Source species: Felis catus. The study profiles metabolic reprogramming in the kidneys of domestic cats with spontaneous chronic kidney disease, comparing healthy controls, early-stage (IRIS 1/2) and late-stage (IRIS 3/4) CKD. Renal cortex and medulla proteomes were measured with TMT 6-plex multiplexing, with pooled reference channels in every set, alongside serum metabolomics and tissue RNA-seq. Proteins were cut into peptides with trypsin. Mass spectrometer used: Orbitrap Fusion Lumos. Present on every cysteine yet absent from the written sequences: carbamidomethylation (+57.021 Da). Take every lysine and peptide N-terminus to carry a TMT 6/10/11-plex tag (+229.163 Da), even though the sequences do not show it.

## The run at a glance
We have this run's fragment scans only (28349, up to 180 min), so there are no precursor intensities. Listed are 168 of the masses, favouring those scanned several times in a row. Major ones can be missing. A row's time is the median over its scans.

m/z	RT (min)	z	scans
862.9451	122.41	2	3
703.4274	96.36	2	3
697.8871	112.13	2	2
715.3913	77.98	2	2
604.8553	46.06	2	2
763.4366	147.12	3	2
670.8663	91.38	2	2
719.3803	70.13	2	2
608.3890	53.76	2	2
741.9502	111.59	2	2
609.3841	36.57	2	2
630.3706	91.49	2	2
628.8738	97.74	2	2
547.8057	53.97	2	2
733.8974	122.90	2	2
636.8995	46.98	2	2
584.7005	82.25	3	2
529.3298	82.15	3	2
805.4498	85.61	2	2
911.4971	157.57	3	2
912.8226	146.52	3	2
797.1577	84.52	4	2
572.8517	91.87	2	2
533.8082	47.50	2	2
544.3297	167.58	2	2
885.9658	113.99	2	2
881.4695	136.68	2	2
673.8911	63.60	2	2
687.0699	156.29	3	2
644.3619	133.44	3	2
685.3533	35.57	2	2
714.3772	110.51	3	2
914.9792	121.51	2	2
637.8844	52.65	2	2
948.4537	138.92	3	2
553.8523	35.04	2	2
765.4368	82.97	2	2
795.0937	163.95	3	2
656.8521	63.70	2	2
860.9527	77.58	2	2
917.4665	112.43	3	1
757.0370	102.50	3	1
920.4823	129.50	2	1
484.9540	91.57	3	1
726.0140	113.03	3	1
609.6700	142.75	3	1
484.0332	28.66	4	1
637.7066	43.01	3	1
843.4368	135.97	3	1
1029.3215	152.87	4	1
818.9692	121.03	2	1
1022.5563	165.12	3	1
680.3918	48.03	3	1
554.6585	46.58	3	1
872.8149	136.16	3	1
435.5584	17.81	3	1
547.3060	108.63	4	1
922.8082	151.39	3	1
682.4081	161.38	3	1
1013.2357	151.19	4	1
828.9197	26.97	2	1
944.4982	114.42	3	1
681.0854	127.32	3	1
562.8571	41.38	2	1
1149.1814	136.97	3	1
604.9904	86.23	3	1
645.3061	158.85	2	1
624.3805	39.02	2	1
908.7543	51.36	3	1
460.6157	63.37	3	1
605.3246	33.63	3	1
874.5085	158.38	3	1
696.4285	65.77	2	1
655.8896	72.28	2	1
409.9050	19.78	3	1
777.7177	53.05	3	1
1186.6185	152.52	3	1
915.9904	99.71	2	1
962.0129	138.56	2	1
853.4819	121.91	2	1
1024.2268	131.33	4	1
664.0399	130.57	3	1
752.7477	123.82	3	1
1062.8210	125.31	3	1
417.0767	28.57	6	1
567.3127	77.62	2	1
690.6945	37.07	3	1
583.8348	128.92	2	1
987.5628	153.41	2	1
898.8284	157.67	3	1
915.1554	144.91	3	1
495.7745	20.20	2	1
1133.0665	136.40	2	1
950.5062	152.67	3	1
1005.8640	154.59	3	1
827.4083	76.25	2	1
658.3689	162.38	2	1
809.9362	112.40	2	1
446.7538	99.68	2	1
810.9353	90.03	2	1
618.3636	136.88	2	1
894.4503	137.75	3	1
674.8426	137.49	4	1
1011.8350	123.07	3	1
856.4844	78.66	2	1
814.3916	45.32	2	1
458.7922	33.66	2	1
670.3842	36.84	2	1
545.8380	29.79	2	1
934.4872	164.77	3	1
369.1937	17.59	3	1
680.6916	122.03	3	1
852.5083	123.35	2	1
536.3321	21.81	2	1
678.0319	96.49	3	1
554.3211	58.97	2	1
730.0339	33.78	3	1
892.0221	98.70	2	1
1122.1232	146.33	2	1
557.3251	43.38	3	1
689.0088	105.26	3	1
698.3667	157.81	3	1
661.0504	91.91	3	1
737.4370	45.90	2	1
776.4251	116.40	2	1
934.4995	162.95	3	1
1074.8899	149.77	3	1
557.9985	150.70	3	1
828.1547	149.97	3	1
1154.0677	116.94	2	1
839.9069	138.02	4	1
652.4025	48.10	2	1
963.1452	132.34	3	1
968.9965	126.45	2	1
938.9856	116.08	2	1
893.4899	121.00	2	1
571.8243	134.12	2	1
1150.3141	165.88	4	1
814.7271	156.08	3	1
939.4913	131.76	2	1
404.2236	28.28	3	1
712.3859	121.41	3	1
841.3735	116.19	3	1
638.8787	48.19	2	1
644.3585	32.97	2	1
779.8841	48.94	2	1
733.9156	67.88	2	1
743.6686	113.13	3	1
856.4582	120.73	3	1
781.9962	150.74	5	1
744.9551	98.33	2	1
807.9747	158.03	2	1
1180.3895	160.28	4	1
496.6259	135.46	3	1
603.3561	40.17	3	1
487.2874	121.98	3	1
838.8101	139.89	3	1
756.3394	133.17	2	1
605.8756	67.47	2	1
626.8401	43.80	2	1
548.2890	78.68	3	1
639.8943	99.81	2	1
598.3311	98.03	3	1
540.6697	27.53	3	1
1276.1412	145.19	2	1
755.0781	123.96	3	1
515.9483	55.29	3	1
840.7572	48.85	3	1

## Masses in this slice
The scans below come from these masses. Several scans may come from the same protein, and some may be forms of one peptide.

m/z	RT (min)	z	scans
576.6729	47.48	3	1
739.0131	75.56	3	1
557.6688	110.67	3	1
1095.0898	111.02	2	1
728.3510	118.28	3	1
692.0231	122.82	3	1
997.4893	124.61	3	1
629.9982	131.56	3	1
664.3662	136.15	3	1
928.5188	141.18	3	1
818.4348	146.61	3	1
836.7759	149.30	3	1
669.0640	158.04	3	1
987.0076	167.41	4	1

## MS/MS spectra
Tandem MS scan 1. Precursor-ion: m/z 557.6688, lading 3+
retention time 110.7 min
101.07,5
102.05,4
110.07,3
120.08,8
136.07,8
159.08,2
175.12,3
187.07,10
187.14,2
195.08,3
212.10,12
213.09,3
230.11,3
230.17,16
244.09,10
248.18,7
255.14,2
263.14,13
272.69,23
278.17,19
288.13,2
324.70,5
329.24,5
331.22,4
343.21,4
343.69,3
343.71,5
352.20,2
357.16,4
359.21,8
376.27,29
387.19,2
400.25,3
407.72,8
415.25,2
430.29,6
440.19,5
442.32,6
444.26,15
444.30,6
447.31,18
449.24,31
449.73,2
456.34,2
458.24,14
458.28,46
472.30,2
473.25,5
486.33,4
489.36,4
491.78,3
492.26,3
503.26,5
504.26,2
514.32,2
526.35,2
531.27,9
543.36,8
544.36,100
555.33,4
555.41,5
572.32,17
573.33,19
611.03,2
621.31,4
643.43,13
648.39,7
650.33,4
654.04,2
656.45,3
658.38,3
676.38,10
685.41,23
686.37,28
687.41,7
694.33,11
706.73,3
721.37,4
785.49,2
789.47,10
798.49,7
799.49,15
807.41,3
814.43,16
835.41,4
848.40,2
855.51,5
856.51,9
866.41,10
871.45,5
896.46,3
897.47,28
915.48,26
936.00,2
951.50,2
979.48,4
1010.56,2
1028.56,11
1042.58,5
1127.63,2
Fragment assignments:
376.27	y1 +K
447.31	y2 +A
544.36	y3 +P
272.69	y3^2+
643.43	y4 +V
359.21	b1 +E
458.28	b2 +V
555.33	b3 +P
686.37	b4 +M
814.43	b5 +Q
915.48	b6 +T
1028.56	b7 +L
1127.63	b8 +V
526.35	y3-H2O
897.47	b6-H2O
1010.56	b7-H2O
331.22	a1
430.29	a2
658.38	a4
212.10	internal-QT-H2O
230.11	internal-QT
357.16	internal-PMQ
101.07	imm(Q)
102.05	imm(E)
230.17	intact tag
Top candidate: EVPMQTLVPAK
Posterior probability: 0.99
From: Prosaposin (PSAP, A0ABI7YHN0)

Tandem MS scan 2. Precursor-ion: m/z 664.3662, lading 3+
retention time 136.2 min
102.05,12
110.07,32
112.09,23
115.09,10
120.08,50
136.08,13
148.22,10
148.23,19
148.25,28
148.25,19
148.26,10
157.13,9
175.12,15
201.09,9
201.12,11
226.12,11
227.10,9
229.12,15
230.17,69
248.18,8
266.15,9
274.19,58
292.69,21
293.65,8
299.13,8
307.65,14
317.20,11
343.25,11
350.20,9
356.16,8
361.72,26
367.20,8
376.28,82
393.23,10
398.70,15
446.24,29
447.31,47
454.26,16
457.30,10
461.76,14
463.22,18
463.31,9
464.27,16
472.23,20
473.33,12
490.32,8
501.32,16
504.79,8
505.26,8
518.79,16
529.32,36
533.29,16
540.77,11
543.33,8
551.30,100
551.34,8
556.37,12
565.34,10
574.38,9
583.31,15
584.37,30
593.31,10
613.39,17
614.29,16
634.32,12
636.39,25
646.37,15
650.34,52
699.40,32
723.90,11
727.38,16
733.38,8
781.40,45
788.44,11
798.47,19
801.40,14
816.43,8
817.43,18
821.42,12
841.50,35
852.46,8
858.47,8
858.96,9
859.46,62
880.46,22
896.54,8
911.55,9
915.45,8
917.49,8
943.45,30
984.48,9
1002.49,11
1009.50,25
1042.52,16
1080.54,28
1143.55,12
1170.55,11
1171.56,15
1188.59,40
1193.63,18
Fragment assignments:
376.28	y1 +K
447.31	y2 +A
584.37	y3 +H
292.69	y3^2+
699.40	y4 +D
798.47	y5 +V
911.55	y6 +L
446.24	b2 +TN[Deamidated]
634.32	b4 +ST
781.40	b5 +F
880.46	b6 +V
1009.50	b7 +E
1080.54	b8 +A
1193.63	b9 +L
102.05	imm(E)
110.07	imm(H)
120.08	imm(F)
230.17	intact tag
Top candidate: TN[Deamidated]STFVEALVDHAK
Posterior probability: 0.98
From: Prosaposin (PSAP, A0ABI7YHN0)

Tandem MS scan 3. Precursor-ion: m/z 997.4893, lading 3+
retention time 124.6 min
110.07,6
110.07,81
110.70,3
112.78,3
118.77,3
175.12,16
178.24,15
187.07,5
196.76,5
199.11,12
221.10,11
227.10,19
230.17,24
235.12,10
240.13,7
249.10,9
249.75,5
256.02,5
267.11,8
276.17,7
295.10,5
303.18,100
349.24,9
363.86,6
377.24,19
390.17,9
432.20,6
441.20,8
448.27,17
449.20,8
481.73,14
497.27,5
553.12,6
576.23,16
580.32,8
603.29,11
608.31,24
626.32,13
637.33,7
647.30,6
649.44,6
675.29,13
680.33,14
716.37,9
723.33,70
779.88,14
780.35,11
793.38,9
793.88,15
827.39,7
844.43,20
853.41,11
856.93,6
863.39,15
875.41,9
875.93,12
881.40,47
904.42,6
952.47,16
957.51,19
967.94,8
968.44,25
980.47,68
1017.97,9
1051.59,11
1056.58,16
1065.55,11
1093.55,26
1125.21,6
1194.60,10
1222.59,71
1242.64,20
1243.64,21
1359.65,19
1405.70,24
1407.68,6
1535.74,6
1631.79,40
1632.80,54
Fragment assignments:
175.12	y1 +R
303.18	y2 +Q
603.29	y5 +QGD
716.37	y6 +L
844.43	y7 +Q
957.51	y8 +I
1056.58	y9 +V
1242.64	y11 +GE
1405.70	y12 +Y
1631.79	y14 +PE
377.24	b1 +F
448.27	b2 +A
608.31	b3 +C
723.33	b4 +N[Deamidated]
780.35	b5 +G
881.40	b6 +T
980.47	b7 +V
1093.55	b8 +I
1222.59	b9 +E
1359.65	b10 +H
680.33	b10^2+
793.38	b12^2+ +PE
967.94	b15^2+ +YGE
1194.60	b19^2+
827.39	y7-NH3
875.93	y15-H2O^2+
863.39	b6-H2O
349.24	a1
580.32	a3
853.41	a6
952.47	a7
187.07	internal-GE
199.11	internal-PE-CO
227.10	internal-PE
235.12	internal-HP
249.10	internal-EH-H2O
267.11	internal-EH
390.17	internal-PEY
449.20	internal-YGEV
576.23	internal-PEYGE
675.29	internal-PEYGEV
110.07	imm(H)
230.17	intact tag
793.88	b12^2+ 13C
1243.64	y11 13C
1632.80	y14 13C
Top candidate: FACN[Deamidated]GTVIEHPEYGEVIQLQGDQR
Posterior probability: 0.99
From: SUI1 domain-containing protein (EIF1, A0ABI7Z467)

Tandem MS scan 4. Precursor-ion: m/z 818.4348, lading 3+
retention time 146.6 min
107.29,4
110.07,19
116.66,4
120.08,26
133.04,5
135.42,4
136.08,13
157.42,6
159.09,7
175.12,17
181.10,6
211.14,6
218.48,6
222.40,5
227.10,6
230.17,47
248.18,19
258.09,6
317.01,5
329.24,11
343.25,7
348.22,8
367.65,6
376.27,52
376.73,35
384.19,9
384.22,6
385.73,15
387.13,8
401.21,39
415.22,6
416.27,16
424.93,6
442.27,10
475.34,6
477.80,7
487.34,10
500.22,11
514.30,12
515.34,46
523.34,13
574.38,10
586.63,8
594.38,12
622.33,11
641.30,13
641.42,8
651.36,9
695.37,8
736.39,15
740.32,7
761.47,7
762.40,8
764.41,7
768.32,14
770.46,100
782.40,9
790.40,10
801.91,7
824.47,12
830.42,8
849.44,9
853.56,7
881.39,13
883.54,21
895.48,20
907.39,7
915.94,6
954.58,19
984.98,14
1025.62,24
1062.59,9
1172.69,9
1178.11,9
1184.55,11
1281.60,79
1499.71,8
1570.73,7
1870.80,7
Fragment assignments:
175.12	y1 +R
401.21	y3 +PE
514.30	y4 +I
651.36	y5 +H
782.40	y6 +M
895.48	y7 +L
1184.55	y9 +CE
1281.60	y10 +P
641.30	y10^2+
1499.71	y12 +AF
1570.73	y13 +A
329.24	b1 +V
416.27	b2 +S
515.34	b3 +V
770.46	b6 +PTG
883.54	b7 +L
954.58	b8 +A
1025.62	b9 +A
1172.69	b10 +F
384.19	y3-NH3
594.38	b4-H2O
487.34	a3
211.14	internal-IP
227.10	internal-PE
258.09	internal-PC
387.13	internal-PCE
500.22	internal-PCEL
768.32	internal-PCELMH
110.07	imm(H)
120.08	imm(F)
133.04	imm(C(cam))
230.17	intact tag
Top candidate: VSVPTGLAAFPCELMHIPER
Posterior probability: 0.99
From: Epoxide hydrolase N-terminal domain-containing protein (EPHX1, A0ABI7WRD4)

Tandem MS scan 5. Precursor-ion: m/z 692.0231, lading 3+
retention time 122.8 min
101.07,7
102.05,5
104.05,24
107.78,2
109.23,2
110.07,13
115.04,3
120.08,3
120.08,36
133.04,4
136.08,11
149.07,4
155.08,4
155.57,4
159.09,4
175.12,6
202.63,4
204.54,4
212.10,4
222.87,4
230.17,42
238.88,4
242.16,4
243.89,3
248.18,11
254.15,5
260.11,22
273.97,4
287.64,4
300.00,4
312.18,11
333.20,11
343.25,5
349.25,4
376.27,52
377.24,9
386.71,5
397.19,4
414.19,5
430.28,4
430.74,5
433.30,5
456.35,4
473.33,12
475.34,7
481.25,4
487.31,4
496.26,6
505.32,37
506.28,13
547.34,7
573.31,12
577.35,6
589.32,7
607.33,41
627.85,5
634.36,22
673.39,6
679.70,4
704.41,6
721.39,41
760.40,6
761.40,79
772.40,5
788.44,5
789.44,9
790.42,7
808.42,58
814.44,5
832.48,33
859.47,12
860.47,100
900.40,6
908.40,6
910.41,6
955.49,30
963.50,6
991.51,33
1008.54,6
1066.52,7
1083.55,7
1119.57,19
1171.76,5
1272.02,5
Fragment assignments:
376.27	y1 +K
505.32	y2 +E
634.36	y3 +E
721.39	y4 +S
808.42	y5 +S
955.49	y6 +F
1083.55	y7 +Q
377.24	b1 +F
506.28	b2 +E
607.33	b3 +T
761.40	b5 +PG
860.47	b6 +V
991.51	b7 +M
1119.57	b8 +Q
487.31	y2-H2O
790.42	y5-H2O
1066.52	y7-NH3
589.32	b3-H2O
349.25	a1
832.48	a6
155.08	internal-PG
254.15	internal-PGV
260.11	internal-MQ
101.07	imm(Q)
102.05	imm(E)
104.05	imm(M)
120.08	imm(F)
230.17	intact tag
Top candidate: FETPGVMQFSSEEK
Posterior probability: 0.99
From: oxoglutarate dehydrogenase (succinyl-transferring) (OGDHL, A0ABI7WQU9)

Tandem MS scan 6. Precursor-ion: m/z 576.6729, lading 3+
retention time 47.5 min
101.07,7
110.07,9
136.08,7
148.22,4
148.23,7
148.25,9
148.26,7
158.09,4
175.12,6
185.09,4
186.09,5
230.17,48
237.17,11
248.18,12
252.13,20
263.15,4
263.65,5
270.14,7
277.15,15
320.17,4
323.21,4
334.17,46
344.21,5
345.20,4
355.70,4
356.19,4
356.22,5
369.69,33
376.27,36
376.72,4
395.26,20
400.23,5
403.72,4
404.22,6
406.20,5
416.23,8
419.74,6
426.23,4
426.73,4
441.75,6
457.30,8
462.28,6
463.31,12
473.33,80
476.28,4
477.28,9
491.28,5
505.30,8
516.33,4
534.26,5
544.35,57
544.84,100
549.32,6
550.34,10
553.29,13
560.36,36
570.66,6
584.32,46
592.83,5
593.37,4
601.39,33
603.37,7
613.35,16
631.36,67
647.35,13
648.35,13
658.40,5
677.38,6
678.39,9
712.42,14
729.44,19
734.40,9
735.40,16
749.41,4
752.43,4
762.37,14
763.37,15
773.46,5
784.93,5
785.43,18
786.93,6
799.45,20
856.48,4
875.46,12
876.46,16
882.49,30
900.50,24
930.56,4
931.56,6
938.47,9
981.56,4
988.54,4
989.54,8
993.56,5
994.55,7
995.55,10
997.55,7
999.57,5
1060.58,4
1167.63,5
Fragment assignments:
376.27	y1 +K
473.33	y2 +P
237.17	y2^2+
601.39	y4 +GA
729.44	y5 +Q
631.36	b5
799.45	b7 +PA
900.50	b8 +T
999.57	b9 +V
712.42	y5-NH3
613.35	b5-H2O
882.49	b8-H2O
981.56	b9-H2O
1167.63	b11-NH3
603.37	a5
252.13	internal-PAT-H2O
270.14	internal-PAT
356.19	internal-VQGA
101.07	imm(Q)
230.17	intact tag
Top candidate: SGGLSPATVQGAPK
Posterior probability: 0.99
From: WASH complex subunit 1 (WASHC1, A0ABI7Z118)

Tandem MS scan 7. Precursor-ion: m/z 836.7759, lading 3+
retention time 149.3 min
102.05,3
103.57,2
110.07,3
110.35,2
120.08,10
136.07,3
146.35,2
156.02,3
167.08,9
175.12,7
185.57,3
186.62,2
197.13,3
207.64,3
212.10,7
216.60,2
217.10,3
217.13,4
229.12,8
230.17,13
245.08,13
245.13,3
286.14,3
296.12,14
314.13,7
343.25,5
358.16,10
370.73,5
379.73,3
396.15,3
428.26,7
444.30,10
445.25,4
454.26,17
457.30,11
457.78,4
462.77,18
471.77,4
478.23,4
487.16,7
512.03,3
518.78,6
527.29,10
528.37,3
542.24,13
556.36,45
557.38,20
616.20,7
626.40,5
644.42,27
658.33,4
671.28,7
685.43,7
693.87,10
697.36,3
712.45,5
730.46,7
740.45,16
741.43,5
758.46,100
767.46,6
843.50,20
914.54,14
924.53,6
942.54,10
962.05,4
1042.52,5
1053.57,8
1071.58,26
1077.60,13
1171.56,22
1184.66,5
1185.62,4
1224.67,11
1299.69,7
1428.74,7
Fragment assignments:
175.12	y1 +R
685.43	y6
843.50	y8 +GT
914.54	y9 +A
457.78	y9^2+
1077.60	y10 +Y
1224.67	y11 +F
457.30	b2 +VQ
556.36	b3 +V
767.46	b5 +PN
1042.52	b7 +CD
1171.56	b8 +E
528.37	a3
358.16	internal-DEI
487.16	internal-PNCD
616.20	internal-PNCDE
102.05	imm(E)
120.08	imm(F)
136.07	imm(Y)
230.17	intact tag
Top candidate: VQVPNCDEIFYAGTGNLLLR
Posterior probability: 0.99
From: Coatomer subunit alpha (COPA, A0ABI7WVH3)

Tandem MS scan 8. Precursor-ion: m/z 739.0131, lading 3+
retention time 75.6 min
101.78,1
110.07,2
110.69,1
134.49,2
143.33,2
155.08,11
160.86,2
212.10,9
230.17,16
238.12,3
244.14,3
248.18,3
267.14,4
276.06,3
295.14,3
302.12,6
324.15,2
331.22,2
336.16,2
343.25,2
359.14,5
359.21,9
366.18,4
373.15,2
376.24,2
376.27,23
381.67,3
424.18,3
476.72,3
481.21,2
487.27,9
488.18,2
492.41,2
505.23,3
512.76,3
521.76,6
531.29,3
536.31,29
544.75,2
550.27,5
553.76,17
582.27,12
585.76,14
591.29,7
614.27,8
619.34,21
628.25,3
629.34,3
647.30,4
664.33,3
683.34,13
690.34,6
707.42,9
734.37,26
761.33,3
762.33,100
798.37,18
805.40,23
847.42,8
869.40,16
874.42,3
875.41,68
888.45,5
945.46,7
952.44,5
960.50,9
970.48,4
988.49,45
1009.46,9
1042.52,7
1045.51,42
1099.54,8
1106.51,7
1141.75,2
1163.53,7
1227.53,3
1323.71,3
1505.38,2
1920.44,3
Fragment assignments:
376.27	y1 +K
536.31	y2 +C
683.34	y3 +M[Oxidation]
798.37	y4 +D
869.40	y5 +A
585.76	y8^2+ +PGM[Oxidation]
1227.53	y9 +G
614.27	y9^2+
359.21	b1 +E
487.27	b2 +Q
647.30	b3 +C
762.33	b4 +D
875.41	b5 +L
988.49	b6 +L
1045.51	b7 +G
619.34	y3-CH4SO
734.37	y4-CH4SO
805.40	y5-CH4SO
952.44	y6-CH4SO
1009.46	y7-CH4SO
1106.51	y8-CH4SO
553.76	y8-CH4SO^2+
1163.53	y9-CH4SO
582.27	y9-CH4SO^2+
970.48	b6-H2O
331.22	a1
847.42	a5
960.50	a6
155.08	internal-GP
212.10	internal-GPG
276.06	internal-CD
302.12	internal-PGM[Oxidation]
359.14	internal-GPGM[Oxidation]
373.15	internal-PGM[Oxidation]A
488.18	internal-PGM[Oxidation]AD
230.17	intact tag
Top candidate: EQCDLLGPGM[Oxidation]ADM[Oxidation]CK
Posterior probability: 0.98
From: Prosaposin (PSAP, A0ABI7YHN0)

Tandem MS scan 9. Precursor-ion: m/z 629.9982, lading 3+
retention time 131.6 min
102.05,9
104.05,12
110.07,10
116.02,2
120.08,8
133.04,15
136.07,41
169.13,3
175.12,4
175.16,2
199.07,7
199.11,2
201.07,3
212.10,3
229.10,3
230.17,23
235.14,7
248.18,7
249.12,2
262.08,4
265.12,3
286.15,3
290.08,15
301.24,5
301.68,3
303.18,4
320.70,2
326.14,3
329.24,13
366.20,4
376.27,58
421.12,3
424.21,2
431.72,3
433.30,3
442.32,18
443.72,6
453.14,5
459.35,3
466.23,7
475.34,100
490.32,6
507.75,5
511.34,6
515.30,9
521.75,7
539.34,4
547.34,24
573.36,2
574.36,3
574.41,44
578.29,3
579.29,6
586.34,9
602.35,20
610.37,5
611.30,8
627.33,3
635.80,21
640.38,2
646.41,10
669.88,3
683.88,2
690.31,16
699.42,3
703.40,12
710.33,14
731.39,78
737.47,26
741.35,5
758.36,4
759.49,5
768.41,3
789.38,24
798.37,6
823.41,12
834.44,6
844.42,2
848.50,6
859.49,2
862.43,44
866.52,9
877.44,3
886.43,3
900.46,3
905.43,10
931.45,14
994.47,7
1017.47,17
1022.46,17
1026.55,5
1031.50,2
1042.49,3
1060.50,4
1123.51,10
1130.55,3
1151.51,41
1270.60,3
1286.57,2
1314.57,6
Fragment assignments:
376.27	y1 +K
475.34	y2 +V
574.41	y3 +V
737.47	y4 +Y
866.52	y5 +E
1026.55	y6 +C
329.24	b1 +V
442.32	b2 +L
602.35	b3 +C
731.39	b4 +E
862.43	b5 +M
1022.46	b6 +C
1151.51	b7 +E
1314.57	b8 +Y
848.50	y5-H2O
844.42	b5-H2O
301.24	a1
574.36	a3
703.40	a4
834.44	a5
994.47	a6
1123.51	a7
1286.57	a8
262.08	internal-CE-CO
290.08	internal-CE
421.12	internal-CEM
453.14	internal-CEY
102.05	imm(E)
104.05	imm(M)
133.04	imm(C(cam))
136.07	imm(Y)
230.17	intact tag
Top candidate: VLCEMCEYVVK
Posterior probability: 0.99
From: Prosaposin (PSAP, A0ABI7YHN0)

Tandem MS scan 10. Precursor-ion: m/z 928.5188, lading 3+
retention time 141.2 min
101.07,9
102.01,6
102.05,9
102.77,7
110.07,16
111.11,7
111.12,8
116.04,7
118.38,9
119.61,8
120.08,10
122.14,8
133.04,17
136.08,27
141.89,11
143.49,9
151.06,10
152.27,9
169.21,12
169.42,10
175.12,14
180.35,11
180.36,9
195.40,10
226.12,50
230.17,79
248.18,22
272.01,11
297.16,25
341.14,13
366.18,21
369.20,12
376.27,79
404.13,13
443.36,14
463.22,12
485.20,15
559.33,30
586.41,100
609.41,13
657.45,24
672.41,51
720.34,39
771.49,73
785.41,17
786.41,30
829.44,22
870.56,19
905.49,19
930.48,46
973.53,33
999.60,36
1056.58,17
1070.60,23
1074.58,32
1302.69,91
Fragment assignments:
376.27	y1 +K
586.41	y3 +PL
657.45	y4 +A
870.56	y6 +VN
999.60	y7 +E
1056.58	y18^2+
559.33	b3 +EVT
672.41	b4 +I
771.49	b5 +V
973.53	b7 +SD
1074.58	b8 +T
1302.69	b10 +ID
226.12	internal-PQ
297.16	internal-PQA
341.14	internal-DPQ
101.07	imm(Q)
102.05	imm(E)
230.17	intact tag
Top candidate: EVTIVSDTIDPQASVEVNAPLK
Posterior probability: 0.99
From: DUF4097 domain-containing protein (FAM185A, A0ABI7Y056)

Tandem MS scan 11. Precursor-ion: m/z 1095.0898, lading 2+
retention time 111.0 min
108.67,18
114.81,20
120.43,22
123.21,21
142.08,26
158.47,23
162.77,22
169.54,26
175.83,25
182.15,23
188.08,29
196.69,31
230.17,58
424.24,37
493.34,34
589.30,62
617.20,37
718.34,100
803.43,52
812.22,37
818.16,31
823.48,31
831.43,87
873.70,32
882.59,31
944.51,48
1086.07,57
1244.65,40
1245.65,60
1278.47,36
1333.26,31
Fragment assignments:
1244.65	y9
589.30	b3 +TEE
718.34	b4 +E
831.43	b5 +I
944.51	b6 +I
803.43	a5
1086.07	prec-NH3^2+
230.17	intact tag
1245.65	y9 13C
Top candidate: TEEEIIHTLGNVCSK picked at isotope +1
Posterior probability: 0.75
From: Prosaposin (PSAP, A0ABI7YHN0), if the peptide is right

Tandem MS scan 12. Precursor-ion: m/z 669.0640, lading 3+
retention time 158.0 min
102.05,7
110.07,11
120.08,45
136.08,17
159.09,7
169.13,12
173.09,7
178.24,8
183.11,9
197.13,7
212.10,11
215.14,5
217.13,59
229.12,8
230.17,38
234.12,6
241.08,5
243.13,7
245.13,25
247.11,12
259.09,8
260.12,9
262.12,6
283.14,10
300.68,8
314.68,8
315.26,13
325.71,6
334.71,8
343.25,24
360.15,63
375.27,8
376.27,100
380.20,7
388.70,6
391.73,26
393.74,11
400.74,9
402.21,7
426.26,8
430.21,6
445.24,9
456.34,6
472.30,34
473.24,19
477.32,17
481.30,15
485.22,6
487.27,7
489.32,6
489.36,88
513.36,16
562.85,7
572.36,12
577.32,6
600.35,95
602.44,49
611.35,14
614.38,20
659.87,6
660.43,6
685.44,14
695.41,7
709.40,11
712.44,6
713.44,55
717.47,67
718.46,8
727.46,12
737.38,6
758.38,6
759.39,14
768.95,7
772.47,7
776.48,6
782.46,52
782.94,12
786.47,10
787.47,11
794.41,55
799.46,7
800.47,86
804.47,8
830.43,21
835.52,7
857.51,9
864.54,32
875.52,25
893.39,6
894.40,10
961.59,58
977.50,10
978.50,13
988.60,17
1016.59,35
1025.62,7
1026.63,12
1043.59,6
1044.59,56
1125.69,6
Fragment assignments:
376.27	y1 +K
489.36	y2 +I
602.44	y3 +L
717.47	y4 +D
864.54	y5 +F
961.59	y6 +P
481.30	y6^2+
343.25	b1 +L
472.30	b2 +E
600.35	b3 +Q
713.44	b4 +I
800.47	b5 +S
1044.59	b7 +PF
782.46	b5-H2O
315.26	a1
572.36	a3
685.44	a4
772.47	a5
1016.59	a7
217.13	internal-PF-CO
229.12	internal-DL
245.13	internal-PF
360.15	internal-PFD
445.24	internal-ISPF
473.24	internal-PFDL
102.05	imm(E)
120.08	imm(F)
230.17	intact tag
Top candidate: LEQISPFPFDLIK
Posterior probability: 0.99
From: oxoglutarate dehydrogenase (succinyl-transferring) (OGDHL, A0ABI7WQU9)

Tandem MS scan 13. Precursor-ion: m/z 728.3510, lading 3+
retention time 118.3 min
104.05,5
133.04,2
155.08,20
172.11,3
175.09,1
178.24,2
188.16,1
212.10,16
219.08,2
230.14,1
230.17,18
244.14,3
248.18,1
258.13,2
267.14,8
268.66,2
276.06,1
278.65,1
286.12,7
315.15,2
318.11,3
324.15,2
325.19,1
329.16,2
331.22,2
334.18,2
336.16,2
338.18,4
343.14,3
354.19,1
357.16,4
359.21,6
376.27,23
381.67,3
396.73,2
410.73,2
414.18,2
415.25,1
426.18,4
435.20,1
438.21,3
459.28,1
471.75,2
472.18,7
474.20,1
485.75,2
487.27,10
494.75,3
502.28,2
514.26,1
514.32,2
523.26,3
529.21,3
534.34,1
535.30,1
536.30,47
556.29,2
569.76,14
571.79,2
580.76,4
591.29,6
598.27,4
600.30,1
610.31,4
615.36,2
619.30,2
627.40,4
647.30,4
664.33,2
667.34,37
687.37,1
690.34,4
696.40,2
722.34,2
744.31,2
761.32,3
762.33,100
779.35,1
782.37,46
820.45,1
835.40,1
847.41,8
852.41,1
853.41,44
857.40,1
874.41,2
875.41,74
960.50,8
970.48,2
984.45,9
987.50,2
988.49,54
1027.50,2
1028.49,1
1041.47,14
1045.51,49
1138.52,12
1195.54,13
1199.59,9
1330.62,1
Compared with scan 8, the neutral mass is about 31.99 Da lighter. Shared peaks include that scan's b2, b3, b4, b5, b6, b7, y1 and y2. Shifted by that mass, divided by the ion's charge: that scan's y8^2+ to 569.76, y9 to 1195.54, y9^2+ to 598.27.
Fragment assignments:
376.27	y1 +K
536.30	y2 +C
268.66	y2^2+
667.34	y3 +M
334.18	y3^2+
782.37	y4 +D
853.41	y5 +A
984.45	y6 +M
1041.47	y7 +G
1138.52	y8 +P
569.76	y8^2+
1195.54	y9 +G
598.27	y9^2+
359.21	b1 +E
487.27	b2 +Q
647.30	b3 +C
762.33	b4 +D
875.41	b5 +L
988.49	b6 +L
1045.51	b7 +G
1199.59	b9 +PG
1330.62	b10 +M
835.40	y5-H2O
744.31	b4-H2O
857.40	b5-H2O
970.48	b6-H2O
1027.50	b7-H2O
1028.49	b7-NH3
331.22	a1
459.28	a2
619.30	a3
847.41	a5
960.50	a6
722.34	prec-H2O^3+
155.08	internal-GP
212.10	internal-GPG
276.06	internal-CD
286.12	internal-PGM
318.11	internal-MAD
325.19	internal-LGPG
343.14	internal-GPGM
357.16	internal-PGMA
472.18	internal-PGMAD
104.05	imm(M)
133.04	imm(C(cam))
230.17	intact tag
Top candidate: EQCDLLGPGMADMCK
Posterior probability: 0.99
From: Prosaposin (PSAP, A0ABI7YHN0)

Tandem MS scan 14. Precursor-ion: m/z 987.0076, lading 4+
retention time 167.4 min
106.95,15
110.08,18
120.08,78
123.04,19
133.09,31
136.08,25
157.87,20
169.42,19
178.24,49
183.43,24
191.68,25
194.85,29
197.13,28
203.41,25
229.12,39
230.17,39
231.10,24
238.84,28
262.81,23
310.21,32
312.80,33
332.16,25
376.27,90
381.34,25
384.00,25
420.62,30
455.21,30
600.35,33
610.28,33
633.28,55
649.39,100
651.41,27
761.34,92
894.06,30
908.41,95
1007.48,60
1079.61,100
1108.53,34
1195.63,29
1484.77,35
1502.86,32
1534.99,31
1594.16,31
Fragment assignments:
376.27	y1 +K
649.39	y3 +CL
1079.61	y7
633.28	b3 +QCD
761.34	b4 +Q
908.41	b5 +F
1007.48	b6 +V
1108.53	b7 +T
197.13	internal-PV
229.12	internal-EV
231.10	internal-TE
310.21	internal-PVL
332.16	internal-PSF
651.41	internal-PVLIEV
120.08	imm(F)
136.08	imm(Y)
230.17	intact tag
Top candidate: QCDQFVTEYEPVLIEVLVEVMDPSFVCLK
Posterior probability: 0.90
From: Prosaposin (PSAP, A0ABI7YHN0)

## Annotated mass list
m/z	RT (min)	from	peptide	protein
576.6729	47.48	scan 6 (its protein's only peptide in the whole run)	SGGLSPATVQGAPK	WASHC1 (rests on one peptide)
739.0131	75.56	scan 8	EQCDLLGPGM[Oxidation]ADM[Oxidation]CK	PSAP
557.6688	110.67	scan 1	EVPMQTLVPAK	PSAP
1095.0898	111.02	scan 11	TEEEIIHTLGNVCSK picked at isotope +1 (uncertain)	PSAP, if the peptide is right
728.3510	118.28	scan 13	EQCDLLGPGMADMCK	PSAP
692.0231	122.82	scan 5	FETPGVMQFSSEEK	OGDHL
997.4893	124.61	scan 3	FACN[Deamidated]GTVIEHPEYGEVIQLQGDQR	EIF1
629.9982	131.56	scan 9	VLCEMCEYVVK	PSAP
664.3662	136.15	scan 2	TN[Deamidated]STFVEALVDHAK	PSAP
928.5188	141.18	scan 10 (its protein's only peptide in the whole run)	EVTIVSDTIDPQASVEVNAPLK	FAM185A (rests on one peptide)
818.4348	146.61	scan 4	VSVPTGLAAFPCELMHIPER	EPHX1
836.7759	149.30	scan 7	VQVPNCDEIFYAGTGNLLLR	COPA
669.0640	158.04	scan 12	LEQISPFPFDLIK	OGDHL
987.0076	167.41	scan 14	QCDQFVTEYEPVLIEVLVEVMDPSFVCLK	PSAP

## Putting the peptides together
- Scans 1, 2, 8, 9, 13 and 14: 5 peptides of Prosaposin (PSAP, A0ABI7YHN0). These scans cover residues 261-289, 323-333, 360-370 and 497-525 of its 571 residues. Scan 11 may belong here too.
- Scans 5 and 12: 2 peptides of oxoglutarate dehydrogenase (succinyl-transferring) (OGDHL, A0ABI7WQU9). These scans cover residues 221-234 and 912-924 of its 1006 residues.